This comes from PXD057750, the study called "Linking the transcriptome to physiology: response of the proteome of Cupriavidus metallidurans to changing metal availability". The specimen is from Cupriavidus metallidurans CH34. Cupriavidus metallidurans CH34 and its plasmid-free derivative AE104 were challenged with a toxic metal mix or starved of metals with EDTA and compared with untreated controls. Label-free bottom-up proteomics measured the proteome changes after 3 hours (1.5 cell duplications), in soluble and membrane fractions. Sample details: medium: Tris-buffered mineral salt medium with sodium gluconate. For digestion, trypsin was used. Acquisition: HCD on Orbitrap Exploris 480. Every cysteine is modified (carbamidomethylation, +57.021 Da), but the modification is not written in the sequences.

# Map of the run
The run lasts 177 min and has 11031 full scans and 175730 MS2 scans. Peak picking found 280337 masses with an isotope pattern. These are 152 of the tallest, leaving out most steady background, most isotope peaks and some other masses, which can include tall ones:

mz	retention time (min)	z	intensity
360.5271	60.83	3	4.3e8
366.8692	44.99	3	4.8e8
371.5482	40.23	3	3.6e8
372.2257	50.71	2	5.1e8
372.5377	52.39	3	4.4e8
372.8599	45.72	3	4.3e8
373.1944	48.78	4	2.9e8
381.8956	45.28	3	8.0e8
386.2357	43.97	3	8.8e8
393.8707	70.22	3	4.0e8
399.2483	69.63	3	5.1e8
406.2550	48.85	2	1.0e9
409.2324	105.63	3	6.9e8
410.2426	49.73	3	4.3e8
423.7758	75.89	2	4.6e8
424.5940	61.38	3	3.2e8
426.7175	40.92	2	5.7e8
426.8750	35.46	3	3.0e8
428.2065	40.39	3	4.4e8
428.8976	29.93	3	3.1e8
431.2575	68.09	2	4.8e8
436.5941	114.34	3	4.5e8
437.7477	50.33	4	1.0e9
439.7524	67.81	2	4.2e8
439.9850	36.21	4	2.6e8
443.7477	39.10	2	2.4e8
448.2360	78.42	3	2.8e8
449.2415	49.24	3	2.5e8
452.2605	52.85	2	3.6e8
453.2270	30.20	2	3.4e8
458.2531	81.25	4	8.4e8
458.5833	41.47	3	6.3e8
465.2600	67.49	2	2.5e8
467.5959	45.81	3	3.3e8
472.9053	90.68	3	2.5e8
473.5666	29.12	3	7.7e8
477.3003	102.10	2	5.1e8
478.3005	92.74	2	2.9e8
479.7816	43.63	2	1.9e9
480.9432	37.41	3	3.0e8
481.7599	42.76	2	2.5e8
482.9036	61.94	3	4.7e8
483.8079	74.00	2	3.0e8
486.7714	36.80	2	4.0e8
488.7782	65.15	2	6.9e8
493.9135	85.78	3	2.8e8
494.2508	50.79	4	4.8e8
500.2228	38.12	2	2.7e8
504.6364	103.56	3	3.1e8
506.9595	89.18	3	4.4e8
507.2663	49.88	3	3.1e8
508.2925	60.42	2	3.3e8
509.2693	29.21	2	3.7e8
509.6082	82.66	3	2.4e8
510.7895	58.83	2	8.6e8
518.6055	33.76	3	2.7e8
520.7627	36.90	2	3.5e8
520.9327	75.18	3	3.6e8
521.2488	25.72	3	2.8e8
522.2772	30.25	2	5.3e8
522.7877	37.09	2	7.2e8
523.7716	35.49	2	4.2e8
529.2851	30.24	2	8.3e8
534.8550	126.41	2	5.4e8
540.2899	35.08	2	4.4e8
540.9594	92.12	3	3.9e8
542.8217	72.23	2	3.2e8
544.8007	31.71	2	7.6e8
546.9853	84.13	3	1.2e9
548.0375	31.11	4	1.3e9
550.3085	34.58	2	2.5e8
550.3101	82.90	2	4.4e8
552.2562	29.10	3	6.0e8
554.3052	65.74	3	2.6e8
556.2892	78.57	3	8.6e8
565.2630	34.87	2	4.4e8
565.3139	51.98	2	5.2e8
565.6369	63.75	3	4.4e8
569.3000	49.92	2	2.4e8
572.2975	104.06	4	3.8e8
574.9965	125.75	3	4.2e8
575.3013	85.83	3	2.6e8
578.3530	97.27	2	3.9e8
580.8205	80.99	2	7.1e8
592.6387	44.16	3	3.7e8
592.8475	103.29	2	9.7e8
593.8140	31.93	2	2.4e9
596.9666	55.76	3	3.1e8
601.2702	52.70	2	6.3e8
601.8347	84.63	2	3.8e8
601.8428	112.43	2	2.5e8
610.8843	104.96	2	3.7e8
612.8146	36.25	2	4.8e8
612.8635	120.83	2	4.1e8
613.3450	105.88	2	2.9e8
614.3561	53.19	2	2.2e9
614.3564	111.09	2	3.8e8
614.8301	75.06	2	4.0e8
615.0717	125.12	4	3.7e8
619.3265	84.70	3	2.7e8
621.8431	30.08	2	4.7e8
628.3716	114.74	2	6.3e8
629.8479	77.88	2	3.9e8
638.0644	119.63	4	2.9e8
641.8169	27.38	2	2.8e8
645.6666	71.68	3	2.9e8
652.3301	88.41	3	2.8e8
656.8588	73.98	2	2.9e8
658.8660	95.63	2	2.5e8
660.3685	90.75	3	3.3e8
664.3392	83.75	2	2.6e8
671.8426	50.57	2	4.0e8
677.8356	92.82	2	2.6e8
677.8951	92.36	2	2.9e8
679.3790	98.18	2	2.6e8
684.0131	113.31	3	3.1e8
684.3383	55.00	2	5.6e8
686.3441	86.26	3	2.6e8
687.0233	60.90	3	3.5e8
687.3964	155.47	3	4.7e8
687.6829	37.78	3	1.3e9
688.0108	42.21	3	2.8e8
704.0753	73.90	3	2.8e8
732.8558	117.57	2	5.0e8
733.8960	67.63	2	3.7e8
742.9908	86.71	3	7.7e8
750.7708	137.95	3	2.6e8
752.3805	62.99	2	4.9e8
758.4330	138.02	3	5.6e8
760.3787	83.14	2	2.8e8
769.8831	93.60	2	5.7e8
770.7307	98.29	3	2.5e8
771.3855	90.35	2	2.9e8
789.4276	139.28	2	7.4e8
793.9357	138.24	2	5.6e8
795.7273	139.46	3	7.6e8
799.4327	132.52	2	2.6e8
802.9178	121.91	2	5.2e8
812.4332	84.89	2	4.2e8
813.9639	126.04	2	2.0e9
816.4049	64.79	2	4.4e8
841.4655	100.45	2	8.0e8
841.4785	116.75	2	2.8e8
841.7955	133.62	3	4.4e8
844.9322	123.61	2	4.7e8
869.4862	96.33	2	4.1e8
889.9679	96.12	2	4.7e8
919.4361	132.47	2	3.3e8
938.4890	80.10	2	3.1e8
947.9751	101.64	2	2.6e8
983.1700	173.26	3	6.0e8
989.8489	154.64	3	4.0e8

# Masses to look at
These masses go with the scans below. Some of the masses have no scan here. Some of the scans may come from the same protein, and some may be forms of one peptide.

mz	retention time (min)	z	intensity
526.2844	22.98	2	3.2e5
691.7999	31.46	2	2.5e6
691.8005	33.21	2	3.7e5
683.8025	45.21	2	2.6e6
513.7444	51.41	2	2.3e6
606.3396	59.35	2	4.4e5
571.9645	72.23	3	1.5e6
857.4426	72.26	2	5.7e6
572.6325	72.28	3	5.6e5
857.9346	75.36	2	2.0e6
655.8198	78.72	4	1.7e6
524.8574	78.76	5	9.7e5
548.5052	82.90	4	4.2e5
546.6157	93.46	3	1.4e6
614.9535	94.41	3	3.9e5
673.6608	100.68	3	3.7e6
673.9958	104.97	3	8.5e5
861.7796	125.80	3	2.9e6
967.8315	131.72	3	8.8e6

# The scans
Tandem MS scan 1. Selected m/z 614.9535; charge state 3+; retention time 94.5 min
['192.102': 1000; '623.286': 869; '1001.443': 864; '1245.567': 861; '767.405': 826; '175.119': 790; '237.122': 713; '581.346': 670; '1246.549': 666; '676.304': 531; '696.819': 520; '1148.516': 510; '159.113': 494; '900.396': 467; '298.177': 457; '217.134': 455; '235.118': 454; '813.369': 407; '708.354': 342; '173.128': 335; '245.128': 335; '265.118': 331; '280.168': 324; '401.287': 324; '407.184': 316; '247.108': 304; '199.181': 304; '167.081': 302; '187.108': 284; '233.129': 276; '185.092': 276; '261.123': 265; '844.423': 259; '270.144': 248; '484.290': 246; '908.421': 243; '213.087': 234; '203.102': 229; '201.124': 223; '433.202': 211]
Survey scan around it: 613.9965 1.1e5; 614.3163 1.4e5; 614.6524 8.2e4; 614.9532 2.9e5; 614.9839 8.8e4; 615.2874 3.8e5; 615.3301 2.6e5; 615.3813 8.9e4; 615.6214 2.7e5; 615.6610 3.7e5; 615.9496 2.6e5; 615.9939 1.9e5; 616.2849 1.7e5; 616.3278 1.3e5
Peak labels: y1 at 175.119 | y5 at 676.304 | y6 at 813.369 | y6++ at 407.184 | y7 at 900.396 | y8 at 1001.443 | y9 at 1148.516 | y10 at 1245.567 | y10++ at 623.286 | y11++ at 696.819 | b2 at 265.118 | b2-H2O at 247.108 | a2 at 237.122 | int(SV-CO) at 159.113 | int(SV) at 187.108 | int(FP-CO) at 217.134 | int(FP) at 245.128
Proposed peptides:
1. YTSVFPFTSHGEWER, probability 99%
Source protein: UDP-3-O-acylglucosamine N-acyltransferase (lpxD, Q1LNE8)

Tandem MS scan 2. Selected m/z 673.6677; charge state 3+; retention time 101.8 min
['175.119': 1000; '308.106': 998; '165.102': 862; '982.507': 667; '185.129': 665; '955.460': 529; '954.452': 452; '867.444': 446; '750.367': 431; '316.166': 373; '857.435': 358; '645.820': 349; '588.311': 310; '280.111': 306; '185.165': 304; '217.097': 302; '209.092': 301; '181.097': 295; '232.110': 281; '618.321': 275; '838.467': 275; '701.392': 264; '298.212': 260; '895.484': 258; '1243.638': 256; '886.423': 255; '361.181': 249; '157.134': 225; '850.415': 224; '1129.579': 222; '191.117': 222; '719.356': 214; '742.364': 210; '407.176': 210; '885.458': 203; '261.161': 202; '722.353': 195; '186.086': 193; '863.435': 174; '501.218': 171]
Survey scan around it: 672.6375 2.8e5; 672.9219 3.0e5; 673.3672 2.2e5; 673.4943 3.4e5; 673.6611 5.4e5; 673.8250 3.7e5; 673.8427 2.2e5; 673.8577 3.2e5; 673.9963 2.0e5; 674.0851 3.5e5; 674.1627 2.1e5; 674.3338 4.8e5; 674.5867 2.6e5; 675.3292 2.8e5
Peak labels: y1 at 175.119 | y3 at 361.181 | y3++ at 181.097 | y5 at 588.311 | y6 at 701.392 | y7 at 838.467 | y8 at 895.484 | y9 at 982.507 | y10 at 1129.579 | y11 at 1243.638 | y15++ at 750.367 | b2 at 308.106 | b3 at 407.176 | a2 at 280.111 | int(IA-CO) at 157.134 | int(IA) at 185.129 | int(AN) at 186.086
Proposed peptides:
1. FCVIGGAANFSGHLNIADR, probability 99%
Source protein: UDP-3-O-acylglucosamine N-acyltransferase (lpxD, Q1LNE8)

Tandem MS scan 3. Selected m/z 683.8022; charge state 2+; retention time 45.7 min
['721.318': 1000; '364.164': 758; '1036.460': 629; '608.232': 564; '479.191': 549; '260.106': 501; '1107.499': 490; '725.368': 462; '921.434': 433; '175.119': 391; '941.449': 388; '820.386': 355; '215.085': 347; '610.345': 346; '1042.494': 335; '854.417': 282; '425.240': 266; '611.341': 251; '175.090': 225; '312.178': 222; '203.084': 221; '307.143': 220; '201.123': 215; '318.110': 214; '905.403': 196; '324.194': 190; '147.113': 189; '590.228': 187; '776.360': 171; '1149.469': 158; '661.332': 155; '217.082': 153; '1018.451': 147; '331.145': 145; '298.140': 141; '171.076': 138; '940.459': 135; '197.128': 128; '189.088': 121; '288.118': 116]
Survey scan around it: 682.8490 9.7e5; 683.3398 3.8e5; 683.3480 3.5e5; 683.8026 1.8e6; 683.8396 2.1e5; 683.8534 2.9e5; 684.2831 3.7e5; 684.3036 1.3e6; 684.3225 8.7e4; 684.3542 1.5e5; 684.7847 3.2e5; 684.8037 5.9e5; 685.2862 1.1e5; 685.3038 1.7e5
Peak labels: y1 at 147.113 | y2 at 307.143 | y3 at 364.164 | y4 at 479.191 | y5 at 608.232 | y6 at 721.318 | y7 at 820.386 | y8 at 921.434 | y9 at 1036.460 | y10 at 1107.499 | b3 at 260.106 | b4 at 331.145 | y5-H2O at 590.228 | y9-H2O at 1018.451 | int(AM-CO) at 175.090 | int(DT-CO) at 189.088 | int(TV) at 201.123 | int(AM) at 203.084 | int(DT) at 217.082 | int(ADT) at 288.118 | int(MAD) at 318.110
Proposed peptides:
1. GAMADTVIEDGCK, probability 99%
Source protein: UDP-3-O-acylglucosamine N-acyltransferase (lpxD, Q1LNE8)
Likely co-fragmented peptide: REFLDDEEDEA [z=2] - b5 at 661.332 | b6 at 776.360 | b7 at 905.403 | b9 at 1149.469

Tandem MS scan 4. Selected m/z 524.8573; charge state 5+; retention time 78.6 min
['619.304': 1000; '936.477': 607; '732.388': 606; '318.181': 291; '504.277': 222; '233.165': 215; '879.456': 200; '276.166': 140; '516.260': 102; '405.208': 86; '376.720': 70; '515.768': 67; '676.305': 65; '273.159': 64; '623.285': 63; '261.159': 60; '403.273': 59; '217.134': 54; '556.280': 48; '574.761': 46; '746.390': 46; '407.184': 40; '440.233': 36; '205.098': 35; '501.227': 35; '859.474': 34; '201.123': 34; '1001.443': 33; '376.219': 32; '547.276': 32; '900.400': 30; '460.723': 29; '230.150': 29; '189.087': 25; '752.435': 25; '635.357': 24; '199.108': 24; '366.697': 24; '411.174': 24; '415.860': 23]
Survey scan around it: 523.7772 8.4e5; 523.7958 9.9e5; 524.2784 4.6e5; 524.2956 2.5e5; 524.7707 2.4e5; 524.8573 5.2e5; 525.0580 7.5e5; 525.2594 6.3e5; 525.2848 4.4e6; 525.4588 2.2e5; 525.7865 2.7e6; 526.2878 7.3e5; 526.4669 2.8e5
Against scan 1, the neutral mass is about 777.41 Da heavier. Recurring here: that scan's y5, y6++, y7, y8 and y10++.
Peak labels: y5 at 676.305 | y6++ at 407.184 | y7 at 900.400 | y8 at 1001.443 | y8++ at 501.227 | y9++ at 574.761 | y10++ at 623.285 | y10+++ at 415.860 | b2 at 201.123 | b11-H2O++ at 556.280
Proposed peptides:
1. SITKPGGHYTSVFPFTSHGEWER, probability 90%
Source protein: UDP-3-O-acylglucosamine N-acyltransferase (lpxD, Q1LNE8)

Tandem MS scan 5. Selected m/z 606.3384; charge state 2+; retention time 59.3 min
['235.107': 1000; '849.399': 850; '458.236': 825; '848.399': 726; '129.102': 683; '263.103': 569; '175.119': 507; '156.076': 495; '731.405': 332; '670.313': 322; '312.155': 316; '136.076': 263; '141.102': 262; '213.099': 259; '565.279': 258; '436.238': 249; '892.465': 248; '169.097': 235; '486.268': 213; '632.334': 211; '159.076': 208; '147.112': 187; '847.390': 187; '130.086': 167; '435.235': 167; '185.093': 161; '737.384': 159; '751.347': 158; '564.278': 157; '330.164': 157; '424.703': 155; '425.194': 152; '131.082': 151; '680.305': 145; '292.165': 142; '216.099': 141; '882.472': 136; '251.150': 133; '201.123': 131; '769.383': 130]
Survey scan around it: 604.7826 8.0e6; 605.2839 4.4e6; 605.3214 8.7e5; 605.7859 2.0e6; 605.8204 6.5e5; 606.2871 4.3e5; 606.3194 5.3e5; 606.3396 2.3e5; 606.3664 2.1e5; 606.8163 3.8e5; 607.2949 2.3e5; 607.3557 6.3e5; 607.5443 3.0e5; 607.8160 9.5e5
Peak labels: y1 at 175.119 | y6 at 632.334 | y7 at 731.405 | b9-NH3 at 892.465
Proposed peptides:
1. IGPNVVIESGAR, probability 55%
2. another sequence or form, probability 45%
Source protein: UDP-3-O-acylglucosamine N-acyltransferase (lpxD, Q1LNE8), if the peptide is right

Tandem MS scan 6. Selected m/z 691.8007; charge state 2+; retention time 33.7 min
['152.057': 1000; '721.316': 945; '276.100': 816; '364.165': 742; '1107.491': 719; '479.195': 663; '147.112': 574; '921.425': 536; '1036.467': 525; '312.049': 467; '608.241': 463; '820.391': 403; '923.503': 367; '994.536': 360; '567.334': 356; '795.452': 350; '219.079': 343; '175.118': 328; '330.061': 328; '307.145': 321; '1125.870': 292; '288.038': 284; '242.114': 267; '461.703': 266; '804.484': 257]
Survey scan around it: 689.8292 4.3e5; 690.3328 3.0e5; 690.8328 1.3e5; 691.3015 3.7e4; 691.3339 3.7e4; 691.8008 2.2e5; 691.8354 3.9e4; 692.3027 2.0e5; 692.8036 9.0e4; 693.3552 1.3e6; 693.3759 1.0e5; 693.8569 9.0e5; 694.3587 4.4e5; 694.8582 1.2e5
Relative to scan 3, the neutral mass is about 16.00 Da heavier. The peaks in common include scan 3's y3, y4, y5, y6, y7, y8, y9 and y10. Shifted by that mass: scan 3's b3 to 276.100.
Peak labels: y1 at 147.112 | y2 at 307.145 | y3 at 364.165 | y4 at 479.195 | y5 at 608.241 | y6 at 721.316 | y7 at 820.391 | y8 at 921.425 | y9 at 1036.467 | y10 at 1107.491 | b3 at 276.100 | int(AM(+15.99)) at 219.079
Proposed peptides:
1. GAM(+15.99)ADTVIEDGCK, probability 99%
Source protein: UDP-3-O-acylglucosamine N-acyltransferase (lpxD, Q1LNE8)

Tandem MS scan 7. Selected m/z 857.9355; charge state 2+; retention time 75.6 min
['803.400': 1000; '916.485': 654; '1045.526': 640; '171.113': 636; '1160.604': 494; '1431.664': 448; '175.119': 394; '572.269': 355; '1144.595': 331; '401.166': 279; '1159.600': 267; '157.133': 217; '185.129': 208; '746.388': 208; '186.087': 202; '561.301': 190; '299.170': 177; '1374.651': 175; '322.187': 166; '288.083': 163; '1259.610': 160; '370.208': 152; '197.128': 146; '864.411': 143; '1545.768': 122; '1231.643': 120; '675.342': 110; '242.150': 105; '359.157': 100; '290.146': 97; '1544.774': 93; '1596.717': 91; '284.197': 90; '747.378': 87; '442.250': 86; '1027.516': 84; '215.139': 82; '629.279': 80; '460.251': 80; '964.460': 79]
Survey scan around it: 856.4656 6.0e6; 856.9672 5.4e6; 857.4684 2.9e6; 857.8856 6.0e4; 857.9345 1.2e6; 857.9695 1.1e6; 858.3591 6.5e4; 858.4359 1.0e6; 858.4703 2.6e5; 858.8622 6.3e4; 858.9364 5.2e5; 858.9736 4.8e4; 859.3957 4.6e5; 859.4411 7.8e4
Peak labels: y1 at 175.119 | y2 at 290.146 | y4 at 460.251 | y5 at 561.301 | y6 at 675.342 | y8 at 803.400 | y9 at 916.485 | y10 at 1045.526 | y11 at 1144.595 | y13 at 1374.651 | y14 at 1431.664 | b2 at 171.113 | b3 at 284.197 | y10-H2O at 1027.516 | int(AN) at 186.087 | int(IGA) at 242.150 | int(GN(+0.98)D) at 288.083 | int(LGN(+0.98)D) at 401.166
Proposed peptides:
1. AVLGN(+0.98)DVEIGANTAVDR, probability 99%
Source protein: UDP-3-O-acylglucosamine N-acyltransferase (lpxD, Q1LNE8)

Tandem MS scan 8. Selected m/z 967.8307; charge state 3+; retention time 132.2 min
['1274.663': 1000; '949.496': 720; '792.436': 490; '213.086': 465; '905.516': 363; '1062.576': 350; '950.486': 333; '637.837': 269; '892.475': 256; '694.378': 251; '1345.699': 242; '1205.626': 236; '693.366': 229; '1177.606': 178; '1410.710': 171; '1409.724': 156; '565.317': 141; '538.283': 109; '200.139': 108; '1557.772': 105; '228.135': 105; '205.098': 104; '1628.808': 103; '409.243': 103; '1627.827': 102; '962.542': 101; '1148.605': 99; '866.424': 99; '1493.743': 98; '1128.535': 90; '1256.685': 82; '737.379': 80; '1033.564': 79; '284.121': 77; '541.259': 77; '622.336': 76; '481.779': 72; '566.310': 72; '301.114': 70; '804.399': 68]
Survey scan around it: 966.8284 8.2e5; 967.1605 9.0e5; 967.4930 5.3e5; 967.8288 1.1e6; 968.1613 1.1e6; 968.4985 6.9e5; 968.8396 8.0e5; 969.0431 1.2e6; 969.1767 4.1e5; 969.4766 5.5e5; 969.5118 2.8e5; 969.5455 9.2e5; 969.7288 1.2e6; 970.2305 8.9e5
Peak labels: y3 at 409.243 | y4 at 538.283 | y6 at 694.378 | y8 at 892.475 | y9 at 949.496 | y10 at 1062.576 | y11 at 1177.606 | y12 at 1274.663 | y12++ at 637.837 | y13 at 1345.699 | b2 at 228.135 | b5 at 565.317 | b6 at 622.336 | b7 at 693.366 | b8 at 792.436 | b9 at 905.516 | b10 at 962.542 | b10++ at 481.779 | b11 at 1033.564 | b12 at 1148.605 | b13 at 1205.626 | b15 at 1409.724 | b17 at 1627.827 | a2 at 200.139 | int(GF) at 205.098 | int(PD) at 213.086 | int(APD) at 284.121 | int(GADG) at 301.114
Proposed peptides:
1. NILHSGAVIGADGFGFAPDIGPTGVEYVK, probability 99%
Source protein: UDP-3-O-acylglucosamine N-acyltransferase (lpxD, Q1LNE8)

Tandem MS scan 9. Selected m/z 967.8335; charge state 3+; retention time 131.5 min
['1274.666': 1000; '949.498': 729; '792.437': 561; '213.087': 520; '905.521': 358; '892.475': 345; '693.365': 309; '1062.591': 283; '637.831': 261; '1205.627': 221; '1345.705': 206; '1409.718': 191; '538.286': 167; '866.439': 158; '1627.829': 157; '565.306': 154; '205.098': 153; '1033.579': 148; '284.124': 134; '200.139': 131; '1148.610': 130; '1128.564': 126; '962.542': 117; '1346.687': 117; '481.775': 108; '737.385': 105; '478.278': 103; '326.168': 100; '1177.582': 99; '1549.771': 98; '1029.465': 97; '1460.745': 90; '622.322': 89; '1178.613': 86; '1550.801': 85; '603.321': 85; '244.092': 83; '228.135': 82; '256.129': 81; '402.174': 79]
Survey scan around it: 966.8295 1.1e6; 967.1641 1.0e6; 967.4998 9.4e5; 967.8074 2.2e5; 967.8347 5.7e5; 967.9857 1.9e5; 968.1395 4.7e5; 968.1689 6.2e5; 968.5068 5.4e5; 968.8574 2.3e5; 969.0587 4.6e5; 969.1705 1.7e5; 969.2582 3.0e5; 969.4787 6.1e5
Same precursor as scan 8. Shared peaks include that scan's b17, y4, y8, y9, y10, y12, y12++ and y13.
Peak labels: y4 at 538.286 | y8 at 892.475 | y9 at 949.498 | y10 at 1062.591 | y12 at 1274.666 | y12++ at 637.831 | y13 at 1345.705 | y15 at 1549.771 | b2 at 228.135 | b4 at 478.278 | b5 at 565.306 | b6 at 622.322 | b7 at 693.365 | b8 at 792.437 | b9 at 905.521 | b10 at 962.542 | b10++ at 481.775 | b11 at 1033.579 | b12 at 1148.610 | b13 at 1205.627 | b13++ at 603.321 | b15 at 1409.718 | b17 at 1627.829 | a2 at 200.139 | int(GF) at 205.098 | int(PD) at 213.087 | int(GAD) at 244.092 | int(GPT) at 256.129 | int(APD) at 284.124 | int(PDI) at 326.168
Proposed peptides:
1. NILHSGAVIGADGFGFAPDIGPTGVEYVK, probability 99%
Source protein: UDP-3-O-acylglucosamine N-acyltransferase (lpxD, Q1LNE8)

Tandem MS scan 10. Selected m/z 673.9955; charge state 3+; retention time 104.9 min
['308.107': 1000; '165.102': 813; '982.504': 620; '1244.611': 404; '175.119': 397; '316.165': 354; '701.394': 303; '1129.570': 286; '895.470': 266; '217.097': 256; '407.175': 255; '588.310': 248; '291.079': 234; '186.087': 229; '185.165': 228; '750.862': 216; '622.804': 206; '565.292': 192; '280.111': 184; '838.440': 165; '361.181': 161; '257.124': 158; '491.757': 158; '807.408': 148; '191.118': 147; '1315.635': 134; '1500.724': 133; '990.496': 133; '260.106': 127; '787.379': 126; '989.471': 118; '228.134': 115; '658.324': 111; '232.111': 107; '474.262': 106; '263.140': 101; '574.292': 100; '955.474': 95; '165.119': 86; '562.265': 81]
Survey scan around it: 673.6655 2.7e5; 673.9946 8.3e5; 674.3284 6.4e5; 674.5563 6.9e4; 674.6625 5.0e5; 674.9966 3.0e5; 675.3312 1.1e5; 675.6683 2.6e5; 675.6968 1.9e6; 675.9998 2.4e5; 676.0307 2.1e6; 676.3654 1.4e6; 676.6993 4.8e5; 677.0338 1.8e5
Compared with scan 2, the neutral mass is about 0.98 Da heavier. Recurring here: scan 2's b3, y1, y3, y5, y6, y8, y9 and y10. Shifted by that mass, divided by the ion's charge: scan 2's y11 to 1244.611, y15++ to 750.862.
Peak labels: y1 at 175.119 | y3 at 361.181 | y4 at 474.262 | y5 at 588.310 | y6 at 701.394 | y8 at 895.470 | y9 at 982.504 | y9++ at 491.757 | y10 at 1129.570 | y10++ at 565.292 | y11 at 1244.611 | y11++ at 622.804 | y12 at 1315.635 | y12++ at 658.324 | y15 at 1500.724 | y15++ at 750.862 | y16++ at 807.408 | b2 at 308.107 | b3 at 407.175 | a2 at 280.111 | int(GGA) at 186.087 | int(LN) at 228.134 | int(CV-CO) at 232.111 | int(GGAA) at 257.124 | int(CV) at 260.106
Proposed peptides:
1. FCVIGGAAN(+0.98)FSGHLNIADR, probability 99%
Source protein: UDP-3-O-acylglucosamine N-acyltransferase (lpxD, Q1LNE8)

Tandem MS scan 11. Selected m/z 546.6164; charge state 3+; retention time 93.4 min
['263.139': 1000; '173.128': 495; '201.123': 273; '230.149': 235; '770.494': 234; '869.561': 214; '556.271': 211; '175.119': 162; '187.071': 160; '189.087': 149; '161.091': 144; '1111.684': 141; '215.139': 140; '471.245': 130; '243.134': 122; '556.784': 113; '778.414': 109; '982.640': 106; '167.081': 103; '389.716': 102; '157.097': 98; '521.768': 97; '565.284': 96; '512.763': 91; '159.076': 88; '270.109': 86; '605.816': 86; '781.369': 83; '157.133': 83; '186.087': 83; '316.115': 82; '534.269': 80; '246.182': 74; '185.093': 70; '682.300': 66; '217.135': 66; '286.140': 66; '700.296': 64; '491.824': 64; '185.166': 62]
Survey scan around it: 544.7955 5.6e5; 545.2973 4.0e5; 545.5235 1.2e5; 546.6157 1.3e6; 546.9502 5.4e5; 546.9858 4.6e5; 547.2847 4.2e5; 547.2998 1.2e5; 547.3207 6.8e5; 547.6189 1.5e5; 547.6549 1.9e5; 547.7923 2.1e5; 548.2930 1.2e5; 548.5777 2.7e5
Peak labels: y2 at 263.139 | b2 at 201.123 | b8 at 778.414 | b8++ at 389.716 | b9++ at 471.245 | b10++ at 521.768 | b11++ at 565.284 | b10-H2O++ at 512.763 | b12-H2O++ at 605.816 | a2 at 173.128 | int(TS-CO) at 161.091 | int(TS) at 189.087 | int(IT) at 215.139 | int(TK) at 230.149
Proposed peptides:
1. SITKPGGHYTSVFPF, probability 99%
Source protein: UDP-3-O-acylglucosamine N-acyltransferase (lpxD, Q1LNE8)

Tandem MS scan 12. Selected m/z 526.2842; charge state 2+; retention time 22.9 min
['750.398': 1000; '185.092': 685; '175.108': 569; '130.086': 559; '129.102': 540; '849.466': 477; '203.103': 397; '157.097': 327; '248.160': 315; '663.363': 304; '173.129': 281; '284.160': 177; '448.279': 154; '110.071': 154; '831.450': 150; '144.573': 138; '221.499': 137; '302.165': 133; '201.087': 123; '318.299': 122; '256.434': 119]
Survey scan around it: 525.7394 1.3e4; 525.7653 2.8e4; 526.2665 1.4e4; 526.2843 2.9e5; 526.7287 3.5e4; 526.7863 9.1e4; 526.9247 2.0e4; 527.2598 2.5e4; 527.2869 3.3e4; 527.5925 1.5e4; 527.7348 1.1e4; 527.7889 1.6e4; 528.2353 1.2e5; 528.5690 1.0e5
Peak labels: y2 at 248.160 | y4 at 448.279 | y7 at 663.363 | y8 at 750.398 | y9 at 849.466 | b2 at 203.103 | y1-H2O at 129.102 | y1-NH3 at 130.086 | y9-H2O at 831.450 | b2-H2O at 185.092 | b3-H2O at 284.160 | a2 at 175.108
Proposed peptides:
1. TTVSGGTSITK, probability 99%
Source protein: UDP-3-O-acylglucosamine N-acyltransferase (lpxD, Q1LNE8)

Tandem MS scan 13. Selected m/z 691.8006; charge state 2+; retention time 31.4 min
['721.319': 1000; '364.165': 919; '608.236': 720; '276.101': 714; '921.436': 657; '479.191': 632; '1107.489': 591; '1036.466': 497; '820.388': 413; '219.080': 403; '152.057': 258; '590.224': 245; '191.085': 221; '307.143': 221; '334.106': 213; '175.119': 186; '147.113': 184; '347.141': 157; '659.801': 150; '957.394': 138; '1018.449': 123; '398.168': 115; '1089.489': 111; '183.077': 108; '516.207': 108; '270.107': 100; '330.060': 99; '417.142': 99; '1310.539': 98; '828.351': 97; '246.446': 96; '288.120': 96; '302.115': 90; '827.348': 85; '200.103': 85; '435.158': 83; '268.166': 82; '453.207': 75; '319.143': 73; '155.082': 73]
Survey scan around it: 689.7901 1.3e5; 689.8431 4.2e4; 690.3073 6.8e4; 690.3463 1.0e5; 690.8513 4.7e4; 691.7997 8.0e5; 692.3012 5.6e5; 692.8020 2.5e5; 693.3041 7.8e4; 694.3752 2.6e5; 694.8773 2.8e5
Same precursor as scan 6, but 2 min earlier. Shared peaks include scan 6's y3, y4, y5, y6, y7, y8, y9 and y10.
Peak labels: y1 at 147.113 | y2 at 307.143 | y3 at 364.165 | y4 at 479.191 | y5 at 608.236 | y6 at 721.319 | y7 at 820.388 | y8 at 921.436 | y9 at 1036.466 | y10 at 1107.489 | b3 at 276.101 | b4 at 347.141 | y5-H2O at 590.224 | y9-H2O at 1018.449 | y10-H2O at 1089.489 | b5-CH4SO at 398.168 | a4 at 319.143 | p-CH4SO++ at 659.801 | int(AM(+15.99)-CO) at 191.085 | int(AM(+15.99)) at 219.080 | int(ADT-H2O) at 270.107 | int(ADT) at 288.120 | int(M(+15.99)AD) at 334.106 | int(M(+15.99)ADT) at 435.158
Proposed peptides:
1. GAM(+15.99)ADTVIEDGCK, probability 99%
Source protein: UDP-3-O-acylglucosamine N-acyltransferase (lpxD, Q1LNE8)

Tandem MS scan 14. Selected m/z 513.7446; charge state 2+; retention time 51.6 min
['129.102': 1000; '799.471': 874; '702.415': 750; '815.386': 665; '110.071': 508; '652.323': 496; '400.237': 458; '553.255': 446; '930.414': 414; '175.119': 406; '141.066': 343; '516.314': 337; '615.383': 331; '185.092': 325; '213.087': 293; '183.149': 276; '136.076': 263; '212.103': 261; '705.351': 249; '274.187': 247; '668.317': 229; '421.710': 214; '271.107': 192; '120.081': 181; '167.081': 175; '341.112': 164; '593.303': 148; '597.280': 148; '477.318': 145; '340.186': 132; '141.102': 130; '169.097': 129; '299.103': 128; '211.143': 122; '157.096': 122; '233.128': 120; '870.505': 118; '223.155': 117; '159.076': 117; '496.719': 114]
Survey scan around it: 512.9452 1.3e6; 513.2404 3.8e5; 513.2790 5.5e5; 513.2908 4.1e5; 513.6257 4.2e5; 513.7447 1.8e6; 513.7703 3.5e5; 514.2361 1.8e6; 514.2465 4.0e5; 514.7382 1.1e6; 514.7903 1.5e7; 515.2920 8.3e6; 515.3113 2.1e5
Peak labels: y1 at 175.119 | y4 at 553.255 | y5 at 652.323 | y6 at 815.386 | b2 at 212.103 | imm F at 120.081 | imm Y at 136.076
Proposed peptides:
1. NPYVCFAR, probability 99%
Source protein: UDP-3-O-acylglucosamine N-acyltransferase (lpxD, Q1LNE8)

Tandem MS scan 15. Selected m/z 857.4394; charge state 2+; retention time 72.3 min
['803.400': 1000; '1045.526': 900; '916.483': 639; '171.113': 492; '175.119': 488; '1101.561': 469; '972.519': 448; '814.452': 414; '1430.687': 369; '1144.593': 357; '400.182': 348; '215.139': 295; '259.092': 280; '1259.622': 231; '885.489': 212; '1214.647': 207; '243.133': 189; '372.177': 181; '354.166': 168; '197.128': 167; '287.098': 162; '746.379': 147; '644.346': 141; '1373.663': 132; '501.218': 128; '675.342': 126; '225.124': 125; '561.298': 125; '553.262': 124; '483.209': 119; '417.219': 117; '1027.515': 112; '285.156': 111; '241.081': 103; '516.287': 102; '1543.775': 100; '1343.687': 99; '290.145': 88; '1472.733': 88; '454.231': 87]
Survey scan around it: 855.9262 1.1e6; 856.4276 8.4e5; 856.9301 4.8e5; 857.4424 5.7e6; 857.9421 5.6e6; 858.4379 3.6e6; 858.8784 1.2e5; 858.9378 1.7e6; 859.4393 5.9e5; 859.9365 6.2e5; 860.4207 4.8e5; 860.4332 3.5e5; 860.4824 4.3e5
Relative to scan 7, the neutral mass is about 0.99 Da lighter. Recurring here: scan 7's y1, y2, y5, y6, y8, y9, y10 and y11. Moved by the same mass: that scan's y13 to 1373.663, y14 to 1430.687.
Peak labels: y1 at 175.119 | y2 at 290.145 | y5 at 561.298 | y6 at 675.342 | y7 at 746.379 | y8 at 803.400 | y9 at 916.483 | y10 at 1045.526 | y11 at 1144.593 | y12 at 1259.622 | y13 at 1373.663 | y14 at 1430.687 | y15 at 1543.775 | b2 at 171.113 | y10-H2O at 1027.515 | b6-NH3 at 553.262 | int(EI-CO) at 215.139 | int(EI-H2O) at 225.124 | int(EI) at 243.133 | int(LGN) at 285.156 | int(GND) at 287.098 | int(LGND) at 400.182
Proposed peptides:
1. AVLGNDVEIGANTAVDR, probability 99%
Source protein: UDP-3-O-acylglucosamine N-acyltransferase (lpxD, Q1LNE8)

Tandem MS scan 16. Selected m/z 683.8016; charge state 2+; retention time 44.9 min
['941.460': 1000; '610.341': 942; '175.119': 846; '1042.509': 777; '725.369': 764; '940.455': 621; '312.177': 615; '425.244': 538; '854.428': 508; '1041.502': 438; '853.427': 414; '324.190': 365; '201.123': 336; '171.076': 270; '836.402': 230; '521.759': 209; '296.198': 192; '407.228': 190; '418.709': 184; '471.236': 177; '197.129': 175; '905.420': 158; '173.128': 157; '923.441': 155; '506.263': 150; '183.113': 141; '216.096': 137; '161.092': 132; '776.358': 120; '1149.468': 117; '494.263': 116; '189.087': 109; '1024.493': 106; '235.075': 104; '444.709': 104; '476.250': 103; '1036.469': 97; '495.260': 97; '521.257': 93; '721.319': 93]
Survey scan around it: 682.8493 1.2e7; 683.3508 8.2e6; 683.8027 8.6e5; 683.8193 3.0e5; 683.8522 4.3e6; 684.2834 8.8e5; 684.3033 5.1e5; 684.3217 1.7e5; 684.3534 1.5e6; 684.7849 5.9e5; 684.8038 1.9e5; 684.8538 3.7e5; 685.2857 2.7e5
Peak labels: y6 at 721.319 | y9 at 1036.469
Proposed peptides:
1. GAMADTVIEDGCK, probability 60%
2. another sequence or form, probability 40%
Source protein: UDP-3-O-acylglucosamine N-acyltransferase (lpxD, Q1LNE8), if the peptide is right

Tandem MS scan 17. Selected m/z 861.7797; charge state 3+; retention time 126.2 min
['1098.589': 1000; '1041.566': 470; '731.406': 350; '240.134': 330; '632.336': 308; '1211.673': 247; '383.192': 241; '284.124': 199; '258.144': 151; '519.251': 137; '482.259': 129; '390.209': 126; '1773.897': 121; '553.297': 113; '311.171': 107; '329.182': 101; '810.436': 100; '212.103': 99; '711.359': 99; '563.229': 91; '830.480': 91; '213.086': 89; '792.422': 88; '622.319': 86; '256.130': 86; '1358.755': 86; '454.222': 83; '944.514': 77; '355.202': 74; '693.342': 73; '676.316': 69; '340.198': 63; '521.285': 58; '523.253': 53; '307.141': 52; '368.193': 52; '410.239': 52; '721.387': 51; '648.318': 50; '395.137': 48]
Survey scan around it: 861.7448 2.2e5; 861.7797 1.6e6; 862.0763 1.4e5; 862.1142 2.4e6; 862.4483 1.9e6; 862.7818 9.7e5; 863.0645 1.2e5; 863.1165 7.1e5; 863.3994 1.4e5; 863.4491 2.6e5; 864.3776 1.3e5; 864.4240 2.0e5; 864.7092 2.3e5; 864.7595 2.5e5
Peak labels: y4 at 390.209 | y5 at 519.251 | y6 at 632.336 | y7 at 731.406 | y8 at 830.480 | y9 at 944.514 | y10 at 1041.566 | y10++ at 521.285 | y11 at 1098.589 | y12 at 1211.673 | y13 at 1358.755 | y17 at 1773.897 | b3 at 258.144 | b4 at 329.182 | b8 at 711.359 | b9 at 810.436 | b3-H2O at 240.134 | b4-H2O at 311.171 | b6-H2O at 523.253 | b9-H2O at 792.422 | int(PN) at 212.103 | int(PD) at 213.086 | int(PAS) at 256.130 | int(APD) at 284.124 | int(GPNV) at 368.193 | int(VAPD) at 383.192 | int(SCF) at 395.137 | int(PNVV) at 410.239 | int(PDAVV) at 482.259 | int(PASCF) at 563.229 | int(PASCFI) at 676.316
Proposed peptides:
1. ASVAPDAVVPASCFIGPNVVIESGAR, probability 98%
Source protein: UDP-3-O-acylglucosamine N-acyltransferase (lpxD, Q1LNE8)

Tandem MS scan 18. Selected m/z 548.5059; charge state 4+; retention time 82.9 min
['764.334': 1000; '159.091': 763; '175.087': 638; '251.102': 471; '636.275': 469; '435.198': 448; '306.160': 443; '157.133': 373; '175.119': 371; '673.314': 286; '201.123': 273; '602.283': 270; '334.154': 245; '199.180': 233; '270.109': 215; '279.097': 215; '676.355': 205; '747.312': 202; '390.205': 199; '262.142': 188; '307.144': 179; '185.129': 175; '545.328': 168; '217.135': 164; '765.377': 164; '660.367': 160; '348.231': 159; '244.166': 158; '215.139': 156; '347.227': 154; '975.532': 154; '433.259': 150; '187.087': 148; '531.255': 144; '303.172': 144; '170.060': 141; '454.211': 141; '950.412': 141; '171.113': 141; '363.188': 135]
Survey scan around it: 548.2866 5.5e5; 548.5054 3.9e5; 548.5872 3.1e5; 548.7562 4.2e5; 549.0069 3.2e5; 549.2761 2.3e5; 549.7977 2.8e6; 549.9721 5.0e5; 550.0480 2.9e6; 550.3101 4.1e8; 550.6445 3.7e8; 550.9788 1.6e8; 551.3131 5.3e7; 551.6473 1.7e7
Peak labels: nothing assigned
Proposed peptides: no reliable match

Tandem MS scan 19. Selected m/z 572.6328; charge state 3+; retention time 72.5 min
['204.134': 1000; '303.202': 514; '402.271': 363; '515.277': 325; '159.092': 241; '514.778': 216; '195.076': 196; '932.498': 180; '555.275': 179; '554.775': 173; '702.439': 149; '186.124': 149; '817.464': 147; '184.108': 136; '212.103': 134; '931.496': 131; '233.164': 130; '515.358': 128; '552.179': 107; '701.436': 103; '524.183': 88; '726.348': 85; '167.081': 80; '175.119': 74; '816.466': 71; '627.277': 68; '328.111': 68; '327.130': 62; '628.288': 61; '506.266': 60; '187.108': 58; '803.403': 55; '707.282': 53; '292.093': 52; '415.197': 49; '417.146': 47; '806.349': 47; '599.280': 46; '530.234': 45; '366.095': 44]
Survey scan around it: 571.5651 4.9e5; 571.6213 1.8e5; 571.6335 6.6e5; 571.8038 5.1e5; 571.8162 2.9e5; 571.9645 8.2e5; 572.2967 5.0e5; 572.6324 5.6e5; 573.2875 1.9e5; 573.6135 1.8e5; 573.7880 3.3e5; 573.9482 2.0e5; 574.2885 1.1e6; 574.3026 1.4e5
Peak labels: y1 at 175.119 | y8 at 803.403
Proposed peptides:
1. AVLGNDVEIGANTAVDR selected as M+2, probability 50%
2. another sequence or form, probability 50%
Source protein: UDP-3-O-acylglucosamine N-acyltransferase (lpxD, Q1LNE8), if the peptide is right

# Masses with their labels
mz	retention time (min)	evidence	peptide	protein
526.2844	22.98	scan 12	TTVSGGTSITK	lpxD
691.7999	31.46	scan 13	GAM(+15.99)ADTVIEDGCK	lpxD
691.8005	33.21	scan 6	GAM(+15.99)ADTVIEDGCK	lpxD
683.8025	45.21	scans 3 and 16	GAMADTVIEDGCK	lpxD
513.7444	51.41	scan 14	NPYVCFAR	lpxD
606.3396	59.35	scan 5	IGPNVVIESGAR (uncertain)	lpxD, if the peptide is right
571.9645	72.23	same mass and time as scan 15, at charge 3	AVLGNDVEIGANTAVDR	lpxD
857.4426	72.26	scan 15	AVLGNDVEIGANTAVDR	lpxD
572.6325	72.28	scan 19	AVLGNDVEIGANTAVDR selected as M+2 (only a guess)	lpxD, if the peptide is right
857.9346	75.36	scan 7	AVLGN(+0.98)DVEIGANTAVDR	lpxD
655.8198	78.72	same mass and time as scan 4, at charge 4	SITKPGGHYTSVFPFTSHGEWER	lpxD
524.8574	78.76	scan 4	SITKPGGHYTSVFPFTSHGEWER	lpxD
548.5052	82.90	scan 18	no label	-
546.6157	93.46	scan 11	SITKPGGHYTSVFPF	lpxD
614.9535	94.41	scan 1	YTSVFPFTSHGEWER	lpxD
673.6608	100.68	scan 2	FCVIGGAANFSGHLNIADR	lpxD
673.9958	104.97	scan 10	FCVIGGAAN(+0.98)FSGHLNIADR	lpxD
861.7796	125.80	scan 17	ASVAPDAVVPASCFIGPNVVIESGAR	lpxD
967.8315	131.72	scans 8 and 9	NILHSGAVIGADGFGFAPDIGPTGVEYVK	lpxD

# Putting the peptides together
- Scans 1, 2, 3, 4, 6, 7, 8, 9, 10, 11, 12, 13, 14, 15 and 17: 10 peptides of UDP-3-O-acylglucosamine N-acyltransferase (lpxD, Q1LNE8). These scans cover residues 85-92, 113-138, 179-207, 214-243 and 277-329 of its 369 residues. Scans 5, 16 and 19 may belong here too.